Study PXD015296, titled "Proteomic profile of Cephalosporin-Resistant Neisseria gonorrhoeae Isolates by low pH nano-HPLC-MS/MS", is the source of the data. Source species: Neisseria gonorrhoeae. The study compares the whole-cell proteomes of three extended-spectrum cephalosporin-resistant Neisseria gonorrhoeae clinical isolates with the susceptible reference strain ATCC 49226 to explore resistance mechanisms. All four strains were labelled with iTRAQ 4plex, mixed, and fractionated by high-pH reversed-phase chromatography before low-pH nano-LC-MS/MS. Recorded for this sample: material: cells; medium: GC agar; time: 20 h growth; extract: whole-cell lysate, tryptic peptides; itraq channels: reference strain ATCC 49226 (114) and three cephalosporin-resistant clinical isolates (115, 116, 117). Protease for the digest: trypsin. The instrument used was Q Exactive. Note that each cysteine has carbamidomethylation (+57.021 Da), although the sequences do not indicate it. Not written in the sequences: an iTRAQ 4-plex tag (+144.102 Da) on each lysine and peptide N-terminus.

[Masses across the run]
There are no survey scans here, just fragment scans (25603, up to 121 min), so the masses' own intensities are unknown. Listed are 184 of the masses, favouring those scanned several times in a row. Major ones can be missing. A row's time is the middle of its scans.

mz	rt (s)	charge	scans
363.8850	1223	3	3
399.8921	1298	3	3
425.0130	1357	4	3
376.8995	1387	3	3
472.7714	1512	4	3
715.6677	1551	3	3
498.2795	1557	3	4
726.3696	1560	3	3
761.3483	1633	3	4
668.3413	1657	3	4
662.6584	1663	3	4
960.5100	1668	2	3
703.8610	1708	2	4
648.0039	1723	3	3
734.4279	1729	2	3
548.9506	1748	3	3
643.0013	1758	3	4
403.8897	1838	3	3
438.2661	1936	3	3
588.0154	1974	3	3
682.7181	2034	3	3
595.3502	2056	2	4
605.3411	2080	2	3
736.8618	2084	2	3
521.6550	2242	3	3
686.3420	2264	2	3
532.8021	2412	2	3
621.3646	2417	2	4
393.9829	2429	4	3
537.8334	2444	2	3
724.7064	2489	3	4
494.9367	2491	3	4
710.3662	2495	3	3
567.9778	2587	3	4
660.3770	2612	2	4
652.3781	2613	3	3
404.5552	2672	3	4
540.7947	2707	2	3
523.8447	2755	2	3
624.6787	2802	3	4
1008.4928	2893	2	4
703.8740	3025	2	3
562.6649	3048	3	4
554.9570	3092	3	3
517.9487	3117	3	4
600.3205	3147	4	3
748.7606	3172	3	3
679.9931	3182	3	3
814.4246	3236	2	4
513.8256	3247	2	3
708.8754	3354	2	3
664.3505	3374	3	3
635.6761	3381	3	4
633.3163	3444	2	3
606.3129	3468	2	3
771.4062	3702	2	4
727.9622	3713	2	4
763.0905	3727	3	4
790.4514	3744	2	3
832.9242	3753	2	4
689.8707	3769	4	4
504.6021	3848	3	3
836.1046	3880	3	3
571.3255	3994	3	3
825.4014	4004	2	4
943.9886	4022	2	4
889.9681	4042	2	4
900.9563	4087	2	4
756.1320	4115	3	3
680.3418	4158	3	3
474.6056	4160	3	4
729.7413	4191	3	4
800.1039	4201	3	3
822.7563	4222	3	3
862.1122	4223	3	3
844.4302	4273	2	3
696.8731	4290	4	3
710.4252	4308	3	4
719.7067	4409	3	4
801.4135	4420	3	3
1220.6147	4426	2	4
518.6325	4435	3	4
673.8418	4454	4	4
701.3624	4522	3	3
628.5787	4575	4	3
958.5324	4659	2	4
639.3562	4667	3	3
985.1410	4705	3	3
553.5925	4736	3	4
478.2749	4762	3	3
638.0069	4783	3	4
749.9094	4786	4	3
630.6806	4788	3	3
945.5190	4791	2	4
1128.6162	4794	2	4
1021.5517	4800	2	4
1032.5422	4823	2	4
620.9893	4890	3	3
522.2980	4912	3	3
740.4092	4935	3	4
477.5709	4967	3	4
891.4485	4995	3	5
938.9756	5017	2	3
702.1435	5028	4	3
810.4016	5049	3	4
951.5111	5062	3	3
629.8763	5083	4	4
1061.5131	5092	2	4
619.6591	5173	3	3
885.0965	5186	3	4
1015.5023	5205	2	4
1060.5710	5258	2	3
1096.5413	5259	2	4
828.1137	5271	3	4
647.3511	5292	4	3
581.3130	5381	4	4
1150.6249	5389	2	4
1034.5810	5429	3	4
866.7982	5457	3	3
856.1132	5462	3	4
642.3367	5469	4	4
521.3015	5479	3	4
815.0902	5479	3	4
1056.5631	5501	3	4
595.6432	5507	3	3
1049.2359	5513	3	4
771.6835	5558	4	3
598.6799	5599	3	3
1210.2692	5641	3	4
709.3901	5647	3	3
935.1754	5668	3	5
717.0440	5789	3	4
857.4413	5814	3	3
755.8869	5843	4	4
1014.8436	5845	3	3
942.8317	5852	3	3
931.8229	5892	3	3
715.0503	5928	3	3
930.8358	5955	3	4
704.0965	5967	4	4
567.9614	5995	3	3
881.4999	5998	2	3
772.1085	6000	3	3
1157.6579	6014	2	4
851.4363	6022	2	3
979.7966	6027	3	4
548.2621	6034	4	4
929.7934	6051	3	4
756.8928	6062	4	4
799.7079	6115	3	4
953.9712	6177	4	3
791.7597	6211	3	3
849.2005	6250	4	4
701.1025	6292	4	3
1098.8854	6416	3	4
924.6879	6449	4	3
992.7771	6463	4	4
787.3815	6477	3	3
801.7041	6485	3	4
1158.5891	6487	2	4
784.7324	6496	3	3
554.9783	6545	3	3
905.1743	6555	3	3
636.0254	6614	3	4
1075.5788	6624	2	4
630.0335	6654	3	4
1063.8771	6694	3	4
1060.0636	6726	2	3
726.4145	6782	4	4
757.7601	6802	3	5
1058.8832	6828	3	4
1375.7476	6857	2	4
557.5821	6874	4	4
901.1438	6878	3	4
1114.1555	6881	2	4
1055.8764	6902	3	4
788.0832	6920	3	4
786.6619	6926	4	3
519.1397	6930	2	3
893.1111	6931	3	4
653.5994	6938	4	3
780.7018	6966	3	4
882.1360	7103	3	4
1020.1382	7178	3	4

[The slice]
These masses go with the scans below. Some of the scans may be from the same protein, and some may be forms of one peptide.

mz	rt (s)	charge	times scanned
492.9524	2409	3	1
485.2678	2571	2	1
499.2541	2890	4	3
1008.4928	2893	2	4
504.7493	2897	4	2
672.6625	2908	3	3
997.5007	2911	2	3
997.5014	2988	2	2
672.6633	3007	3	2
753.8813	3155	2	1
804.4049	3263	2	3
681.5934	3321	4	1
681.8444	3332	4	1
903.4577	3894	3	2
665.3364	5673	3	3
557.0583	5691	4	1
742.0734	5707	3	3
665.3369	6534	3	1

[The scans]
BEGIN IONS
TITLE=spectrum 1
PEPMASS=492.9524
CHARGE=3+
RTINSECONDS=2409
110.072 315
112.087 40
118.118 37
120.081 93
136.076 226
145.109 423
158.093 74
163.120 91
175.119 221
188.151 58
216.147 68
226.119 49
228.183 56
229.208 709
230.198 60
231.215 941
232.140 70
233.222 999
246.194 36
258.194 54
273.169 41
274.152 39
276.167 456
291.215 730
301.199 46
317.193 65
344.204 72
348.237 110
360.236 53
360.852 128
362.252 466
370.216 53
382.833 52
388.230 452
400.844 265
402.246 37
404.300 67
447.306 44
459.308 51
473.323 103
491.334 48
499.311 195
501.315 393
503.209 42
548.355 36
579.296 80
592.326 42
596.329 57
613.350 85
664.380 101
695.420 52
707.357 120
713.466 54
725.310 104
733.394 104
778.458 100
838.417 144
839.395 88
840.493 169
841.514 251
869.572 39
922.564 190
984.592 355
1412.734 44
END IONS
Ranked matches: {"ATALYSLNHAK": "99%"}
From: Putative lipoprotein (NCTC11421_01305, A0A378VWC0)
Assignments:
imm H	110.072
imm Y	136.076
intact tag	145.109
a1	188.151
b1	216.147
y1	291.215
b2	317.193
a3	360.236
y2	362.252
b3-H2O	370.216
b3	388.230
a4	473.323
y3	499.311
b4	501.315
y4-NH3	596.329
y4	613.350
b5	664.380
b6-H2O	733.394

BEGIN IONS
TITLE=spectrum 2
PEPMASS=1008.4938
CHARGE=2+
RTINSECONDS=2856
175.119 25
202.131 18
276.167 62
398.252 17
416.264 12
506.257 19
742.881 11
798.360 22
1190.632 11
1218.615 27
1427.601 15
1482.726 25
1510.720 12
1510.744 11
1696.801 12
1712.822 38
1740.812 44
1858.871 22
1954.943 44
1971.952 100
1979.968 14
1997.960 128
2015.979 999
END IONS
Ranked matches: {"GITINTSHVEYETETR plus a sodium ion in place of a proton (+21.982 Da), site not determined": "40%"}
From: Elongation factor Tu (tuf1, Q5F5Q8) (or a close relative), if the peptide is right
Assignments:
y1	175.119
b1	202.131
y2	276.167
b3-H2O	398.252
b3	416.264
y4	506.257
y6	798.360
a10	1190.632
b10	1218.615
a12	1482.726
b12	1510.720
a14	1712.822
b14	1740.812
p	2015.979

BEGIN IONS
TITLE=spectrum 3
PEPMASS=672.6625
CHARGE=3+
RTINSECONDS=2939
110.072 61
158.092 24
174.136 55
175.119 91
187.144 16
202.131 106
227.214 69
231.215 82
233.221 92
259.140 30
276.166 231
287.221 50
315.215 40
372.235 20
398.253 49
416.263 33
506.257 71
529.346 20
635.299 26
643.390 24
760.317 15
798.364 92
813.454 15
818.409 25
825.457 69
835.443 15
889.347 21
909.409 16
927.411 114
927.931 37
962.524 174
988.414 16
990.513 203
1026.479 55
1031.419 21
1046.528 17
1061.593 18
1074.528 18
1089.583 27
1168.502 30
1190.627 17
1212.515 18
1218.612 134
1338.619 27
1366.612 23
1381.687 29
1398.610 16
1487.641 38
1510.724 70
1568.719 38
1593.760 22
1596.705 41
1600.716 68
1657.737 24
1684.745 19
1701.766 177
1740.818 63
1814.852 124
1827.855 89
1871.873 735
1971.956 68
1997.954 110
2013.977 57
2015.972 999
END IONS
Ranked matches: no peptide assigned

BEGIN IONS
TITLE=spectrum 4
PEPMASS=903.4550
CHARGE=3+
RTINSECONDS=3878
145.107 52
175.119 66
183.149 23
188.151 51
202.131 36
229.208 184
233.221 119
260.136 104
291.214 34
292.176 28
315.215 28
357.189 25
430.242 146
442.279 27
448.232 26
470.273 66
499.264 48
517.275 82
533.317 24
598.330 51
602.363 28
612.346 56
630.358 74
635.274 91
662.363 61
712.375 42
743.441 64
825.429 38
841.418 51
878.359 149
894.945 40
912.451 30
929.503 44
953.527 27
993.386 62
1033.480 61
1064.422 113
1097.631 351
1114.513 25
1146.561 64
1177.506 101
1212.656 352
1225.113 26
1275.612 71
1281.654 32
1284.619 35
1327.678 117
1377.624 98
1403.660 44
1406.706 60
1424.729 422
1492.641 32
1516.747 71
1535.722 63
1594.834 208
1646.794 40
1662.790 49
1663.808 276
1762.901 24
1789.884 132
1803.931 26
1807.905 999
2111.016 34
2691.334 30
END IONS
Ranked matches: {"DPIQNEASNGLPN(+0.98)DKYTIAMAR isolated at M+1": "90%"}
From: Peptidyl-prolyl cis-trans isomerase (ppiB, A0A1D3E799)
Assignments:
y1	175.119
b1	260.136
b2	357.189
a3	442.279
y4	448.232
b3	470.273
b4	598.330
y6	662.363
b5	712.375
y7	825.429
b6	841.418
b7	912.451
y8	1097.631
y9	1212.656
y10	1327.678
y11	1424.729
y13	1594.834

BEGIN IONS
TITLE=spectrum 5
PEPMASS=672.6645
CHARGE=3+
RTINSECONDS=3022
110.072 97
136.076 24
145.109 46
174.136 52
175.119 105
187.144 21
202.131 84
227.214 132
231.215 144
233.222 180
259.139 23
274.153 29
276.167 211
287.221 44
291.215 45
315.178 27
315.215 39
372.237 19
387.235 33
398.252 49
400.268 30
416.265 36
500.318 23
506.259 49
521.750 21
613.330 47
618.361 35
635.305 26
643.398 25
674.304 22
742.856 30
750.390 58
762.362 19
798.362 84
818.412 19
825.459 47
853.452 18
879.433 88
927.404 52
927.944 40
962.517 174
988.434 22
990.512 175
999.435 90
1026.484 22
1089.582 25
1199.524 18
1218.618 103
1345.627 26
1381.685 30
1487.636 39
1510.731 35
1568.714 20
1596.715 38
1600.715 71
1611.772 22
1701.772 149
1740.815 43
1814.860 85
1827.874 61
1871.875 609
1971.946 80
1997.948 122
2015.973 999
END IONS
Ranked matches: unidentified

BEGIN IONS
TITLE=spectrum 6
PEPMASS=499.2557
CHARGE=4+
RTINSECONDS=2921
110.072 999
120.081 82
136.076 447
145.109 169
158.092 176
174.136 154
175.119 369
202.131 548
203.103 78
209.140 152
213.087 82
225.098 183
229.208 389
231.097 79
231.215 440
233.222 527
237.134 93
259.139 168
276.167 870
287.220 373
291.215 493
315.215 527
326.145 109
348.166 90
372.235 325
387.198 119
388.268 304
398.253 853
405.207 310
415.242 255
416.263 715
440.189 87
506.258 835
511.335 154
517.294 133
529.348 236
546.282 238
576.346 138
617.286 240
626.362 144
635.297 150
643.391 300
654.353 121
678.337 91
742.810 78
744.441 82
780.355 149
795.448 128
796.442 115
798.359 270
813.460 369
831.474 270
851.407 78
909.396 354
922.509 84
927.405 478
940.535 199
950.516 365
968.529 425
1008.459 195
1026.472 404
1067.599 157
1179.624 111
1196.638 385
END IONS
Ranked matches: {"GITINTSHVEYETETR": "99%"}
From: Elongation factor Tu (tuf1, Q5F5Q8) (or a close relative)
Assignments:
imm H	110.072
imm Y	136.076
intact tag	145.109
y1-NH3	158.092
a1	174.136
y1	175.119
b1	202.131
int ET-CO	203.103
int HV-CO	209.140
int ET-H2O	213.087
int SH	225.098
int ET	231.097
int HV	237.134
y2-NH3	259.139
y2	276.167
a2	287.220
b2	315.215
int TSH	326.145
y3-H2O	387.198
a3	388.268
b3-H2O	398.253
y3	405.207
b3	416.263
int NTSH	440.189
y4	506.258
b4-H2O	511.335
b4	529.348
y5-H2O	617.286
b5-NH3	626.362
y5	635.297
b5	643.391
b6	744.441
y6-H2O	780.355
y6	798.359
b7-H2O	813.460
b7	831.474
b14-NH3(2+)	851.407
y7-H2O	909.396
y7	927.405
a8	940.535
b8-H2O	950.516
b8	968.529
y8-H2O	1008.459
y8	1026.472
b9	1067.599
b10-NH3	1179.624
b10	1196.638

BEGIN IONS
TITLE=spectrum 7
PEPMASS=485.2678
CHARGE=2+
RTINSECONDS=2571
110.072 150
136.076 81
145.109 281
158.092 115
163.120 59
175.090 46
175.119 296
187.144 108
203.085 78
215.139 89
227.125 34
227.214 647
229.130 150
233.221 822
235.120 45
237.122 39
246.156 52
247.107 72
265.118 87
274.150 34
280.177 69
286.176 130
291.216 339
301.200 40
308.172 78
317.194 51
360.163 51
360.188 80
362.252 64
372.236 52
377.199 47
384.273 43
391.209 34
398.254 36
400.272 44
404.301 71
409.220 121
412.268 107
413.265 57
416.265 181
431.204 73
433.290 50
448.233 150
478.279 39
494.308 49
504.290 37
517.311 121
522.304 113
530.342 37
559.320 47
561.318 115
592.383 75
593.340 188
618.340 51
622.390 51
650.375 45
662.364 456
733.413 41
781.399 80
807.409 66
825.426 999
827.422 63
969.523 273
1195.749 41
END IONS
Ranked matches: {"YTIAMAR": "99%"}
From: Peptidyl-prolyl cis-trans isomerase (ppiB, A0A1D3E799)
Assignments:
imm Y	136.076
intact tag	145.109
y1-NH3	158.092
y1	175.119
y2-NH3	229.130
y2	246.156
a1	280.177
int TIA	286.176
b1	308.172
y3	377.199
b2-H2O	391.209
b2	409.220
y4-NH3	431.204
y4	448.233
a3	494.308
b3-H2O	504.290
b3	522.304
y5	561.318
b4	593.340
y6	662.364
p	969.523

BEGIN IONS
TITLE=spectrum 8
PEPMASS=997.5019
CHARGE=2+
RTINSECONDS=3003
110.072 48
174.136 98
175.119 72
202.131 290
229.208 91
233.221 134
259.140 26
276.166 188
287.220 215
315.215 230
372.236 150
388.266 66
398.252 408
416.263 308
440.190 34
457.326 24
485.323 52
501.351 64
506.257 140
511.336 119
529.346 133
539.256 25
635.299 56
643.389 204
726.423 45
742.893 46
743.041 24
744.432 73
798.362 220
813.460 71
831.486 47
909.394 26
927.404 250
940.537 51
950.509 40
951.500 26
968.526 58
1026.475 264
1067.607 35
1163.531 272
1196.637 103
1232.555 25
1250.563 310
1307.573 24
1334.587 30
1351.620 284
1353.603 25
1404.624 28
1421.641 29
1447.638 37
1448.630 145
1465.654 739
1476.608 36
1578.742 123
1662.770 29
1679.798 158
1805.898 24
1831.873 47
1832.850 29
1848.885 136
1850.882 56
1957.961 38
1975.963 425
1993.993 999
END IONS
The same neutral mass as scan 6, in a different charge state. Recurring here: scan 6's b10, y1, y2, y4, y5, y6, y7 and y8.
Ranked matches: {"GITINTSHVEYETETR": "99%"}
From: Elongation factor Tu (tuf1, Q5F5Q8) (or a close relative)
Assignments:
imm H	110.072
a1	174.136
y1	175.119
b1	202.131
y2-NH3	259.140
y2	276.166
a2	287.220
b2	315.215
a3	388.266
b3-H2O	398.252
b3	416.263
int NTSH	440.190
a4	501.351
y4	506.257
b4-H2O	511.336
b4	529.346
y5	635.299
b5	643.389
b6-H2O	726.423
b6	744.432
y6	798.362
b7-H2O	813.460
y7-H2O	909.394
y7	927.404
a8	940.537
b8-H2O	950.509
b8-NH3	951.500
b8	968.526
y8	1026.475
y9	1163.531
b10	1196.637
y10-H2O	1232.555
y10	1250.563
y11-NH3	1334.587
y11	1351.620
y12-H2O	1447.638
y12-NH3	1448.630
y12	1465.654
y13	1578.742
y14-NH3	1662.770
y14	1679.798
p	1993.993

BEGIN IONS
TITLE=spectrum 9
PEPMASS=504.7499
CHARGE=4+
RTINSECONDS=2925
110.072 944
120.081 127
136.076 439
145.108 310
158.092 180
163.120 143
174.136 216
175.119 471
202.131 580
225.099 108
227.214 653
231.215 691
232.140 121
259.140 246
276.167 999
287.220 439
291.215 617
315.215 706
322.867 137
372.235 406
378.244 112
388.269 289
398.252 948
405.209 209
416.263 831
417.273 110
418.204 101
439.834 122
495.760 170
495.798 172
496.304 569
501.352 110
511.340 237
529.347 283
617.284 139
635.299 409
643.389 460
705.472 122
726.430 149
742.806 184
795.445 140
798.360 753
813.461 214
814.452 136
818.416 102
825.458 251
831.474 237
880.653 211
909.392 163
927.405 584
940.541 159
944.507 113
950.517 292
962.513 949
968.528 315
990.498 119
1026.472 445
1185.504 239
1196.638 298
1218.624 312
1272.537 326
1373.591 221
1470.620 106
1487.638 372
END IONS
Ranked matches: unassigned

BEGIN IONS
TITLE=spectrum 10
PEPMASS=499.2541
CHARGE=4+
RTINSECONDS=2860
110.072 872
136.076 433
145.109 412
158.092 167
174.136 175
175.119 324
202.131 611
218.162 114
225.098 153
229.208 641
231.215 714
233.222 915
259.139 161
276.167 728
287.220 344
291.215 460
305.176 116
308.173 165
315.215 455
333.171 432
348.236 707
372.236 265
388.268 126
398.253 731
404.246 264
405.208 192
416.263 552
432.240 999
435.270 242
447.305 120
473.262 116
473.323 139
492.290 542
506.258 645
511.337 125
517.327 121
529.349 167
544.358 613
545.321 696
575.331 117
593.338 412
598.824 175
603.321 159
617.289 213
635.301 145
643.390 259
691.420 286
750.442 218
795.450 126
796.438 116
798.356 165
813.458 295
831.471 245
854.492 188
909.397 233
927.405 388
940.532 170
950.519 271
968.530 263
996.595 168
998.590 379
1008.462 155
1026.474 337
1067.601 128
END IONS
The same neutral mass as scan 8, in a different charge state, but 2 min earlier. Recurring here: scan 8's b8, y1, y2, y4, y5, y6, y7 and y8.
Ranked matches: {"GITINTSHVEYETETR": "99%"}
From: Elongation factor Tu (tuf1, Q5F5Q8) (or a close relative)
Assignments:
imm H	110.072
imm Y	136.076
intact tag	145.109
y1-NH3	158.092
a1	174.136
y1	175.119
b1	202.131
int SH	225.098
y2-NH3	259.139
y2	276.167
a2	287.220
b2	315.215
a3	388.268
b3-H2O	398.253
y3	405.208
b3	416.263
y4	506.258
b4-H2O	511.337
b4	529.349
b10(2+)	598.824
y5-H2O	617.289
y5	635.301
b5	643.390
y6	798.356
b7-H2O	813.458
b7	831.471
y7-H2O	909.397
y7	927.405
a8	940.532
b8-H2O	950.519
b8	968.530
y8-H2O	1008.462
y8	1026.474
b9	1067.601

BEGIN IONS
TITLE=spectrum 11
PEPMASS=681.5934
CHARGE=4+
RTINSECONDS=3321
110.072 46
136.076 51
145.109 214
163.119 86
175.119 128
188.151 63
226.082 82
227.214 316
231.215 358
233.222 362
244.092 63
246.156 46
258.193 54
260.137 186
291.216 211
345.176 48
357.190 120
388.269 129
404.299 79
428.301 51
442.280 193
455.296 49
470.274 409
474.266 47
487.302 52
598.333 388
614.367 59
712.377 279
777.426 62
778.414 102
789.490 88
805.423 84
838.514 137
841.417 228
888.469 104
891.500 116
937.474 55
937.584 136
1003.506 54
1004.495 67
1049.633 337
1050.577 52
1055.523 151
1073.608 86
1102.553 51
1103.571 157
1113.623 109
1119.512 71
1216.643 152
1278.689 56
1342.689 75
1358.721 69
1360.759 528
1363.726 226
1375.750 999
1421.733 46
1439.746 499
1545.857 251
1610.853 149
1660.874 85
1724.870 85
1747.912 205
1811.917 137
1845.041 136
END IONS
Ranked matches: {"DPIQNEASN(+0.98)GLPNDKYTIAM(+15.99)AR": "90%"}
From: Peptidyl-prolyl cis-trans isomerase (ppiB, A0A1D3E799)
Assignments:
imm Y	136.076
intact tag	145.109
y1	175.119
y2	246.156
b1	260.137
b2	357.190
a3	442.280
b3	470.274
b4	598.333
y6-CH4SO	614.367
b5	712.377
y7-CH4SO	777.426
y13(2+)	805.423
b6	841.417
y8	1113.623
y10-CH4SO	1278.689
y10	1342.689
y11-CH4SO	1375.750
y11-H2O	1421.733
y11	1439.746
y13-CH4SO	1545.857
y14-CH4SO	1660.874
y14	1724.870
y15-CH4SO	1747.912
y15	1811.917

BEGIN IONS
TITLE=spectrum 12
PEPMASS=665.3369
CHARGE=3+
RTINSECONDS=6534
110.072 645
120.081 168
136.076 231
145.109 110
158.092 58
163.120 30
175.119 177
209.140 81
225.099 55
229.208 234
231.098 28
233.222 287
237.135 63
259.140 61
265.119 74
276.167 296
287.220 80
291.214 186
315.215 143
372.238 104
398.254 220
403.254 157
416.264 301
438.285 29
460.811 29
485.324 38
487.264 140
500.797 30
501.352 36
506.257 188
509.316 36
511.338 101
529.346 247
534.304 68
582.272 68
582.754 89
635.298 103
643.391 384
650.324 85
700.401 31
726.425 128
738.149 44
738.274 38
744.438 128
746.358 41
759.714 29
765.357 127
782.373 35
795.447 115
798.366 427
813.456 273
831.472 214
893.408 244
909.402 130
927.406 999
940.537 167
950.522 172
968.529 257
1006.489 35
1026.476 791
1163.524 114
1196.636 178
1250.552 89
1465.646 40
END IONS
Same neutral mass as scan 8, at another charge, but 59 min later. The peaks in common include scan 8's y4, y5, y6, y7, y8, y9, y10 and y12.
Ranked matches: {"GITINTSHVEYETETR": "99%"}
From: Elongation factor Tu (tuf1, Q5F5Q8) (or a close relative)
Assignments:
imm H	110.072
imm Y	136.076
intact tag	145.109
y1-NH3	158.092
y1	175.119
int HV-CO	209.140
int SH	225.099
int ET	231.098
int HV	237.135
y2-NH3	259.140
y2	276.167
a2	287.220
b2	315.215
b3-H2O	398.254
b3	416.264
a4	501.352
y4	506.257
b4-H2O	511.338
b4	529.346
b9(2+)	534.304
y9(2+)	582.272
y5	635.298
b5	643.391
b6-H2O	726.425
b6	744.438
y6	798.366
b7-H2O	813.456
b7	831.472
y7-H2O	909.402
y7	927.406
a8	940.537
b8-H2O	950.522
b8	968.529
y8	1026.476
y9	1163.524
b10	1196.636
y10	1250.552
y12	1465.646

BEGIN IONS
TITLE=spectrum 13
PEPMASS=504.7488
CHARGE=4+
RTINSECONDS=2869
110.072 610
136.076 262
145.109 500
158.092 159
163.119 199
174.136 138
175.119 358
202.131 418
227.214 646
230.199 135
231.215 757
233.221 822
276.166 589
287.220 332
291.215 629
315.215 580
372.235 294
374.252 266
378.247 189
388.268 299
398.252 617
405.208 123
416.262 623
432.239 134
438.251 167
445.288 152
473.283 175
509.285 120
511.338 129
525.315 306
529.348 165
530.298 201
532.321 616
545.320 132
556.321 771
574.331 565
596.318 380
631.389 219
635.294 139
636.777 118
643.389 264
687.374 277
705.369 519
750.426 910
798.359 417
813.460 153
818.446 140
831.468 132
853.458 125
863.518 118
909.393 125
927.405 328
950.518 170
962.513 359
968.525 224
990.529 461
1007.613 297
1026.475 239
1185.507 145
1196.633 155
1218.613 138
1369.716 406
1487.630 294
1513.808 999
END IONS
Ranked matches: unassigned

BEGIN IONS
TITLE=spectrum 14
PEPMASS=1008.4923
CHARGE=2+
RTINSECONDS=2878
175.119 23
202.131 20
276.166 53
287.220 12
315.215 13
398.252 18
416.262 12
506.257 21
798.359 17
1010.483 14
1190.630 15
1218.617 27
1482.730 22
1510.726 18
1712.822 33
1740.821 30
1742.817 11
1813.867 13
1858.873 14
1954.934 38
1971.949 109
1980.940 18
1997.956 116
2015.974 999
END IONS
Ranked matches: {"GITINTSHVEYETETR and a sodium ion in place of a proton (+21.982 Da), position not fixed by the fragments": "40%"}
From: Elongation factor Tu (tuf1, Q5F5Q8) (or a close relative), if the peptide is right
Assignments:
y1	175.119
b1	202.131
y2	276.166
a2	287.220
b2	315.215
b3-H2O	398.252
b3	416.262
y4	506.257
y6	798.359
a10	1190.630
b10	1218.617
a12	1482.730
b12	1510.726
a14	1712.822
b14	1740.821
p	2015.974

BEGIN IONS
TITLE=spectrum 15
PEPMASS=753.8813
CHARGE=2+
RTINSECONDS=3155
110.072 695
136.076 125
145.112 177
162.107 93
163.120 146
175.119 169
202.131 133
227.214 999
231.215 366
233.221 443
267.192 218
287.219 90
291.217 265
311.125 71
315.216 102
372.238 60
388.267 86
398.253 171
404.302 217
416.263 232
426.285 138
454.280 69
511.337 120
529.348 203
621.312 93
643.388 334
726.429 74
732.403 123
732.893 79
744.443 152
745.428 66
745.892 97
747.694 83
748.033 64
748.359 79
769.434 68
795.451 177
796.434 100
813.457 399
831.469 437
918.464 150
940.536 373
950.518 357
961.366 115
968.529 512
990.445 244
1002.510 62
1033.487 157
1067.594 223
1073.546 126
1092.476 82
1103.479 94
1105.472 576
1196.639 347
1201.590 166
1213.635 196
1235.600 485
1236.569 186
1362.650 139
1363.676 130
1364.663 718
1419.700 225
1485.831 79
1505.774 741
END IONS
Compared with scan 10, the neutral mass is about 487.24 Da lighter. Shared peaks include scan 10's b1, b2, b3, b4, b5, b7, b8 and b9. Moved by the same mass: scan 10's y6 to 311.125 (y2 here).
Ranked matches: {"GITINTSHVEYE": "99%"}
From: Elongation factor Tu (tuf1, Q5F5Q8) (or a close relative)
Assignments:
imm H	110.072
imm Y	136.076
b1	202.131
a2	287.219
y2	311.125
b2	315.216
a3	388.267
b3-H2O	398.253
b3	416.263
b4-H2O	511.337
b4	529.348
b5	643.388
b6-H2O	726.429
b6	744.443
b7-H2O	813.457
b7	831.469
a8	940.536
b8-H2O	950.518
b8	968.529
b9	1067.594
b10	1196.639

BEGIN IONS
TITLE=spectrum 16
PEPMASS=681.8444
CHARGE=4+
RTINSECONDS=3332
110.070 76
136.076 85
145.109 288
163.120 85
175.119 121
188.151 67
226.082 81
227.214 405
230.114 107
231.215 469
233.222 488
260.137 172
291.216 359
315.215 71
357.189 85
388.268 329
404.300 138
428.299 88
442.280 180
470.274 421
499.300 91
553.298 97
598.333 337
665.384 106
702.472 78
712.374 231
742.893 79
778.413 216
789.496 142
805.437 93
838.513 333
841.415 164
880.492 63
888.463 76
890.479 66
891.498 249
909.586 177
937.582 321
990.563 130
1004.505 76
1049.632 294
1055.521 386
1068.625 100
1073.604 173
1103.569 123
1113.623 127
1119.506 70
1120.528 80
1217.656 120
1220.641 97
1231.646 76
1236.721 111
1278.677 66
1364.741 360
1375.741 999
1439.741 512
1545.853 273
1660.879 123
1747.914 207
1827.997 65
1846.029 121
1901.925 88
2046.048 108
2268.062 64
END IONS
Ranked matches: {"DPIQNEASN(+0.98)GLPNDKYTIAM(+15.99)AR isolated at M+1": "90%"}
From: Peptidyl-prolyl cis-trans isomerase (ppiB, A0A1D3E799)
Assignments:
imm Y	136.076
intact tag	145.109
y1	175.119
b1	260.137
b2	357.189
a3	442.280
b3	470.274
b4	598.333
b5	712.374
b6	841.415
y8	1113.623
y11-CH4SO	1375.741
y11	1439.741
y13-CH4SO	1545.853
y14-CH4SO	1660.879
y15-CH4SO	1747.914

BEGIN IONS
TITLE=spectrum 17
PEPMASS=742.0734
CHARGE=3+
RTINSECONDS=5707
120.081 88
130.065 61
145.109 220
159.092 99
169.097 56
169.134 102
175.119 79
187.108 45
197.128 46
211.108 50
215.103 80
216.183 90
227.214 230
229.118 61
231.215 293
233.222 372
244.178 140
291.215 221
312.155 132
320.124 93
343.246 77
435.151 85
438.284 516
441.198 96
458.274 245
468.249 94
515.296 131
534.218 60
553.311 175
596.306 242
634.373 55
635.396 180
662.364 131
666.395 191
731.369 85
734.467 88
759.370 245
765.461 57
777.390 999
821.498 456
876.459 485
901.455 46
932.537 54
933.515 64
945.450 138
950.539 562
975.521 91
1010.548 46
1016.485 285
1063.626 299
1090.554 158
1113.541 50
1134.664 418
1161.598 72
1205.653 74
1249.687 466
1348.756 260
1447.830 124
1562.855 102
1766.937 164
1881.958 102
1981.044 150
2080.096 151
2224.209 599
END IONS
Ranked matches: {"VVDGFDVVDAIESVSTKR": "99%"}
From: Peptidyl-prolyl cis-trans isomerase (ppiB, A0A1D3E799)
Assignments:
imm F	120.081
intact tag	145.109
int SV-H2O	169.097
y1	175.119
int SV	187.108
int VD	215.103
a1	216.183
b1	244.178
int DGF	320.124
b2	343.246
int DGFD	435.151
b3	458.274
b4	515.296
a5	634.373
y4	635.396
b5	662.364
y5	734.467
b6	777.390
y6	821.498
b7	876.459
y7-H2O	932.537
y7-NH3	933.515
y7	950.539
b8	975.521
y8	1063.626
b9	1090.554
y9	1134.664
b10	1161.598
y10	1249.687
y11	1348.756
y12	1447.830
y13	1562.855
y15	1766.937
y16	1881.958
y17	1981.044
p	2224.209
Further peaks fit a co-eluting peptide: WHQYWAPVDEVIDFK (3+, m/z 741.05): y1 291.215, y2 438.284, b2 468.249, y3 553.311, b3 596.306, y4 666.395, b4 759.370, y5 765.461, b5 945.450, b6 1016.485, b7 1113.541, y9 1205.653

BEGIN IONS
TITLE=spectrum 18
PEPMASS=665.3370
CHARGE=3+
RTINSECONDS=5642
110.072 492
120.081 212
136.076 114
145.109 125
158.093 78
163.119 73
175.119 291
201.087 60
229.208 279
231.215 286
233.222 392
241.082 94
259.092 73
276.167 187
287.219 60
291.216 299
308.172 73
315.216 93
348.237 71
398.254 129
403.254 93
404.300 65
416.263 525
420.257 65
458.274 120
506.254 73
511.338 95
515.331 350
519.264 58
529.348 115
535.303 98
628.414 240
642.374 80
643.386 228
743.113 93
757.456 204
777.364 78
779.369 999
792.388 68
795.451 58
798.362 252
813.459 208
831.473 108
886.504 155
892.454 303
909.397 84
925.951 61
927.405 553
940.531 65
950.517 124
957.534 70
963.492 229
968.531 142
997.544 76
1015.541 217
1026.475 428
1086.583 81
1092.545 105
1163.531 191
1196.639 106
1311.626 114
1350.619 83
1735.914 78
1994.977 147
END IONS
Same neutral mass as scan 8, at another charge, but 44 min later. Recurring here: that scan's b10, y1, y2, y4, y6, y7, y8 and y9.
Ranked matches: {"GITINTSHVEYETETR": "99%"}
From: Elongation factor Tu (tuf1, Q5F5Q8) (or a close relative)
Assignments:
imm H	110.072
imm Y	136.076
intact tag	145.109
y1-NH3	158.093
y1	175.119
y2	276.167
a2	287.219
b2	315.216
b3-H2O	398.254
b3	416.263
y4	506.254
b4-H2O	511.338
b4	529.348
b5	643.386
y6	798.362
b7-H2O	813.459
b7	831.473
y7-H2O	909.397
y7	927.405
a8	940.531
b8-H2O	950.517
b8	968.531
y8	1026.475
y9	1163.531
b10	1196.639

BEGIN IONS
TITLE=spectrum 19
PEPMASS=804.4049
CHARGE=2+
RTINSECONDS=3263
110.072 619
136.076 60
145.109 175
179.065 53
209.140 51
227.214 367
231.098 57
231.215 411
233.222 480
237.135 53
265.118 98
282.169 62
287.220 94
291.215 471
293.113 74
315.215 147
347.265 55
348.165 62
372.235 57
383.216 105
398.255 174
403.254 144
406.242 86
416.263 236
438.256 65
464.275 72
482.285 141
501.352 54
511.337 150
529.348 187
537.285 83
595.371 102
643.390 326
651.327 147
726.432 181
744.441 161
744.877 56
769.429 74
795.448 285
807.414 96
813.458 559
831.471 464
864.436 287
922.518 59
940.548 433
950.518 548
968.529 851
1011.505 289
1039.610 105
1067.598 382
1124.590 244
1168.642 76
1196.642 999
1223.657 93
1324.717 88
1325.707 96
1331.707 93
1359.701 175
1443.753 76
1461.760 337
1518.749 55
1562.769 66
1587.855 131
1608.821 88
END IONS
Relative to scan 15, this peptide measures about 101.05 Da heavier. Recurring here: that scan's b3, b4, b5, b6, b7, b8, b9 and b10.
Ranked matches: {"GITINTSHVEYET": "99%"}
From: Elongation factor Tu (tuf1, Q5F5Q8) (or a close relative)
Assignments:
imm H	110.072
imm Y	136.076
intact tag	145.109
int HV-CO	209.140
y2-H2O	231.098
int HV	237.135
int EY-CO	265.118
a2	287.220
int EY	293.113
b2	315.215
b3-H2O	398.255
b3	416.263
a4	501.352
b4-H2O	511.337
b4	529.348
b5	643.390
b6-H2O	726.432
b6	744.441
b12(2+)	744.877
b7-H2O	813.458
b7	831.471
b8-H2O	950.518
b8	968.529
a9	1039.610
b9	1067.598
a10	1168.642
b10	1196.642
a11	1331.707
b11	1359.701

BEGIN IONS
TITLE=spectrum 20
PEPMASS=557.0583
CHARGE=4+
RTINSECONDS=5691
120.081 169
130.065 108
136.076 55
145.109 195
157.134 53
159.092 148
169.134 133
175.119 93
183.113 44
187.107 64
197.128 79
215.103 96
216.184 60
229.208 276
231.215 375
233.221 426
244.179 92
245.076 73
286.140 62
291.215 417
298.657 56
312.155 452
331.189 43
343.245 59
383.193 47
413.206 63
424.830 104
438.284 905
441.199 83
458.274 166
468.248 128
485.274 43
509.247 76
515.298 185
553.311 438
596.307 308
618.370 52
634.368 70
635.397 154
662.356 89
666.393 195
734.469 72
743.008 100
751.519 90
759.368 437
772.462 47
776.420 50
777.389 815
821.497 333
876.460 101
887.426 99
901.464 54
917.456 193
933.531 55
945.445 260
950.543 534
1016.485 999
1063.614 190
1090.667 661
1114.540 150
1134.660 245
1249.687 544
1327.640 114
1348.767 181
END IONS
Ranked matches: {"VVDGFDVVDAIESVSTKR isolated at M+1": "99%"}
From: Peptidyl-prolyl cis-trans isomerase (ppiB, A0A1D3E799)
Assignments:
imm F	120.081
intact tag	145.109
y1	175.119
a1	216.184
b1	244.179
int VDA	286.140
b2	343.245
b3	458.274
b4	515.298
y4-NH3	618.370
a5	634.368
y4	635.397
b5	662.356
y5	734.469
b6-H2O	759.368
b6	777.389
y6	821.497
b7	876.460
y7	950.543
y8	1063.614
y9	1134.660
y10	1249.687
y11	1348.767

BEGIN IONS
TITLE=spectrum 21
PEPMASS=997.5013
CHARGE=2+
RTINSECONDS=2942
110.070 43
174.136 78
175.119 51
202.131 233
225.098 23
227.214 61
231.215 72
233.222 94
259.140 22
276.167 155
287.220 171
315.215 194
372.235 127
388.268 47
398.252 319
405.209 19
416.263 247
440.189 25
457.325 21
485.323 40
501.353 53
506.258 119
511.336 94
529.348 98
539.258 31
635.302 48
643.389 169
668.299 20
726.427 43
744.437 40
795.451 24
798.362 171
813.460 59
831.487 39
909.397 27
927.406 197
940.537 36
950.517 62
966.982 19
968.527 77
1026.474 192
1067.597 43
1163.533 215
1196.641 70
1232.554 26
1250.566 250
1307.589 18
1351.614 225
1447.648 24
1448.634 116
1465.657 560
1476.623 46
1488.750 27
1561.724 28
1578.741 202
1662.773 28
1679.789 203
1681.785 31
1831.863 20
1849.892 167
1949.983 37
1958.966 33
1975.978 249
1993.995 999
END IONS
The same neutral mass as scan 10, in a different charge state. Shared peaks include that scan's y1, y2, y3, y4, y5, y6, y7 and y8.
Ranked matches: {"GITINTSHVEYETETR": "99%"}
From: Elongation factor Tu (tuf1, Q5F5Q8) (or a close relative)
Assignments:
imm H	110.070
a1	174.136
y1	175.119
b1	202.131
int SH	225.098
y2-NH3	259.140
y2	276.167
a2	287.220
b2	315.215
a3	388.268
b3-H2O	398.252
y3	405.209
b3	416.263
int NTSH	440.189
a4	501.353
y4	506.258
b4-H2O	511.336
b4	529.348
y5	635.302
b5	643.389
b6-H2O	726.427
b6	744.437
y6	798.362
b7-H2O	813.460
y7-H2O	909.397
y7	927.406
a8	940.537
b8-H2O	950.517
b8	968.527
y8	1026.474
b9	1067.597
y9	1163.533
b10	1196.641
y10-H2O	1232.554
y10	1250.566
y11	1351.614
y12-H2O	1447.648
y12-NH3	1448.634
y12	1465.657
b12	1488.750
y13-NH3	1561.724
y13	1578.741
y14-NH3	1662.773
y14	1679.789
p	1993.995

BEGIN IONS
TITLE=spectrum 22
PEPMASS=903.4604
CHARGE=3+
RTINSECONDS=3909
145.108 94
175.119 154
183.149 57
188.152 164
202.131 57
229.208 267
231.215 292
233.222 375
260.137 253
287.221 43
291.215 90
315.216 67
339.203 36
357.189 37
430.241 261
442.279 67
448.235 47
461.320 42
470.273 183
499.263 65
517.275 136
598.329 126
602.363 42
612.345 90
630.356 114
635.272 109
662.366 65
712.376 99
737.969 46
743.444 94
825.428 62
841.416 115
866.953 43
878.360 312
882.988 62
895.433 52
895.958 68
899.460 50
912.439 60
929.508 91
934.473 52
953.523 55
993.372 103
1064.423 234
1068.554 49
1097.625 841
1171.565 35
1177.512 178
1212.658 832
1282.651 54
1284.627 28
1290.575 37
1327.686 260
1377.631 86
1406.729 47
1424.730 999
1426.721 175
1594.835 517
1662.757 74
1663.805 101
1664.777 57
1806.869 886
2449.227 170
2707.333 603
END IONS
Ranked matches: {"DPIQNEASNGLPN(+0.98)DKYTIAMAR isolated at M+1": "90%"}
From: Peptidyl-prolyl cis-trans isomerase (ppiB, A0A1D3E799)
Assignments:
intact tag	145.108
y1	175.119
b1	260.137
int PIQ	339.203
b2	357.189
a3	442.279
y4	448.235
b3	470.273
b4	598.329
y6	662.366
b5	712.376
y7	825.428
b6	841.416
b7-NH3	895.433
y8	1097.625
y9	1212.658
y10	1327.686
y11-H2O	1406.729
y11	1424.730
y13	1594.835

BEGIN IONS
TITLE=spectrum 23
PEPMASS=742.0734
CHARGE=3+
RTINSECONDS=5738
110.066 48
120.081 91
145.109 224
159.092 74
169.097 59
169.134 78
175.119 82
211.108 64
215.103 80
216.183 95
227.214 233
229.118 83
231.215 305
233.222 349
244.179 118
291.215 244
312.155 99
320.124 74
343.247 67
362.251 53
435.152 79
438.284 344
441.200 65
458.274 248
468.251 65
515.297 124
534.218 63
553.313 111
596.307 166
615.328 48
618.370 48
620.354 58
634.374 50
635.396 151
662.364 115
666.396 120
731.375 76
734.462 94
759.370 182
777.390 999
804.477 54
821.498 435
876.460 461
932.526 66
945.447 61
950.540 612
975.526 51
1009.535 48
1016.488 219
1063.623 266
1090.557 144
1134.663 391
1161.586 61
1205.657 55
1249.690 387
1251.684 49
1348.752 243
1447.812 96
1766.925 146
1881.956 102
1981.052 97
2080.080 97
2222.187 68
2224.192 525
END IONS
The same precursor as scan 17. The peaks in common include scan 17's y8, y9, y10, y11, y12, y15, y16 and y17.
Ranked matches: {"VVDGFDVVDAIESVSTKR": "99%"}
From: Peptidyl-prolyl cis-trans isomerase (ppiB, A0A1D3E799)
Assignments:
imm F	120.081
intact tag	145.109
y1	175.119
int VD	215.103
a1	216.183
b1	244.179
int DGF	320.124
b2	343.247
int DGFD	435.152
b3	458.274
b4	515.297
y4-NH3	618.370
y4	635.396
b5	662.364
y5	734.462
b6	777.390
y6-NH3	804.477
y6	821.498
b7	876.460
y7-H2O	932.526
y7	950.540
b8	975.526
y8	1063.623
b9	1090.557
y9	1134.663
b10	1161.586
y10	1249.690
y11	1348.752
y12	1447.812
y15	1766.925
y16	1881.956
y17	1981.052
Further peaks fit a co-eluting peptide: WHQYWAPVDEVIDFK (3+, m/z 741.05): y1 291.215, y2 438.284, b2 468.251, y3 553.313, b3 596.307, y4 666.396, b4 759.370, b5 945.447, y7 1009.535, b6 1016.488, y9 1205.657

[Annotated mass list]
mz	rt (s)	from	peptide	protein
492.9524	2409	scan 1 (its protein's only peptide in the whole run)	ATALYSLNHAK	Putative lipoprotein (A0A378VWC0) (rests on one peptide)
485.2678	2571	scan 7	YTIAMAR	ppiB
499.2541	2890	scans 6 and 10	GITINTSHVEYETETR	tuf1 (or a close relative)
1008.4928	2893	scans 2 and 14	GITINTSHVEYETETR with a sodium ion in place of a proton (+21.982 Da) (unlocalised) (only a guess)	tuf1 (or a close relative), if the peptide is right
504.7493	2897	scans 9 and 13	unknown	-
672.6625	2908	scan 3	unknown	-
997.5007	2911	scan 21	GITINTSHVEYETETR	tuf1 (or a close relative)
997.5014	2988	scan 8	GITINTSHVEYETETR	tuf1 (or a close relative)
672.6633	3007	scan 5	unknown	-
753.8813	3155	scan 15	GITINTSHVEYE	tuf1 (or a close relative)
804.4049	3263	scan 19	GITINTSHVEYET	tuf1 (or a close relative)
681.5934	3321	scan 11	DPIQNEASN(+0.98)GLPNDKYTIAM(+15.99)AR	ppiB
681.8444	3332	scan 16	DPIQNEASN(+0.98)GLPNDKYTIAM(+15.99)AR isolated at M+1	ppiB
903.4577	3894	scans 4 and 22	DPIQNEASNGLPN(+0.98)DKYTIAMAR isolated at M+1	ppiB
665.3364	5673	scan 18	GITINTSHVEYETETR	tuf1 (or a close relative)
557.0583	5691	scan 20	VVDGFDVVDAIESVSTKR isolated at M+1	ppiB
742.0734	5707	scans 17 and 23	VVDGFDVVDAIESVSTKR	ppiB
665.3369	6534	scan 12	GITINTSHVEYETETR	tuf1 (or a close relative)

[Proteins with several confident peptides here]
- Scans 4, 7, 11, 16, 17, 20, 22 and 23: 3 peptides of Peptidyl-prolyl cis-trans isomerase (ppiB, A0A1D3E799). These scans cover residues 66-87 and 132-149 of its 169 residues.
- Scans 6, 8, 10, 12, 15, 18, 19 and 21: 3 peptides of Elongation factor Tu (tuf1, Q5F5Q8). These scans cover residues 60-75 of its 394 residues. Each could also come from a close relative. Scans 2 and 14 may belong here too.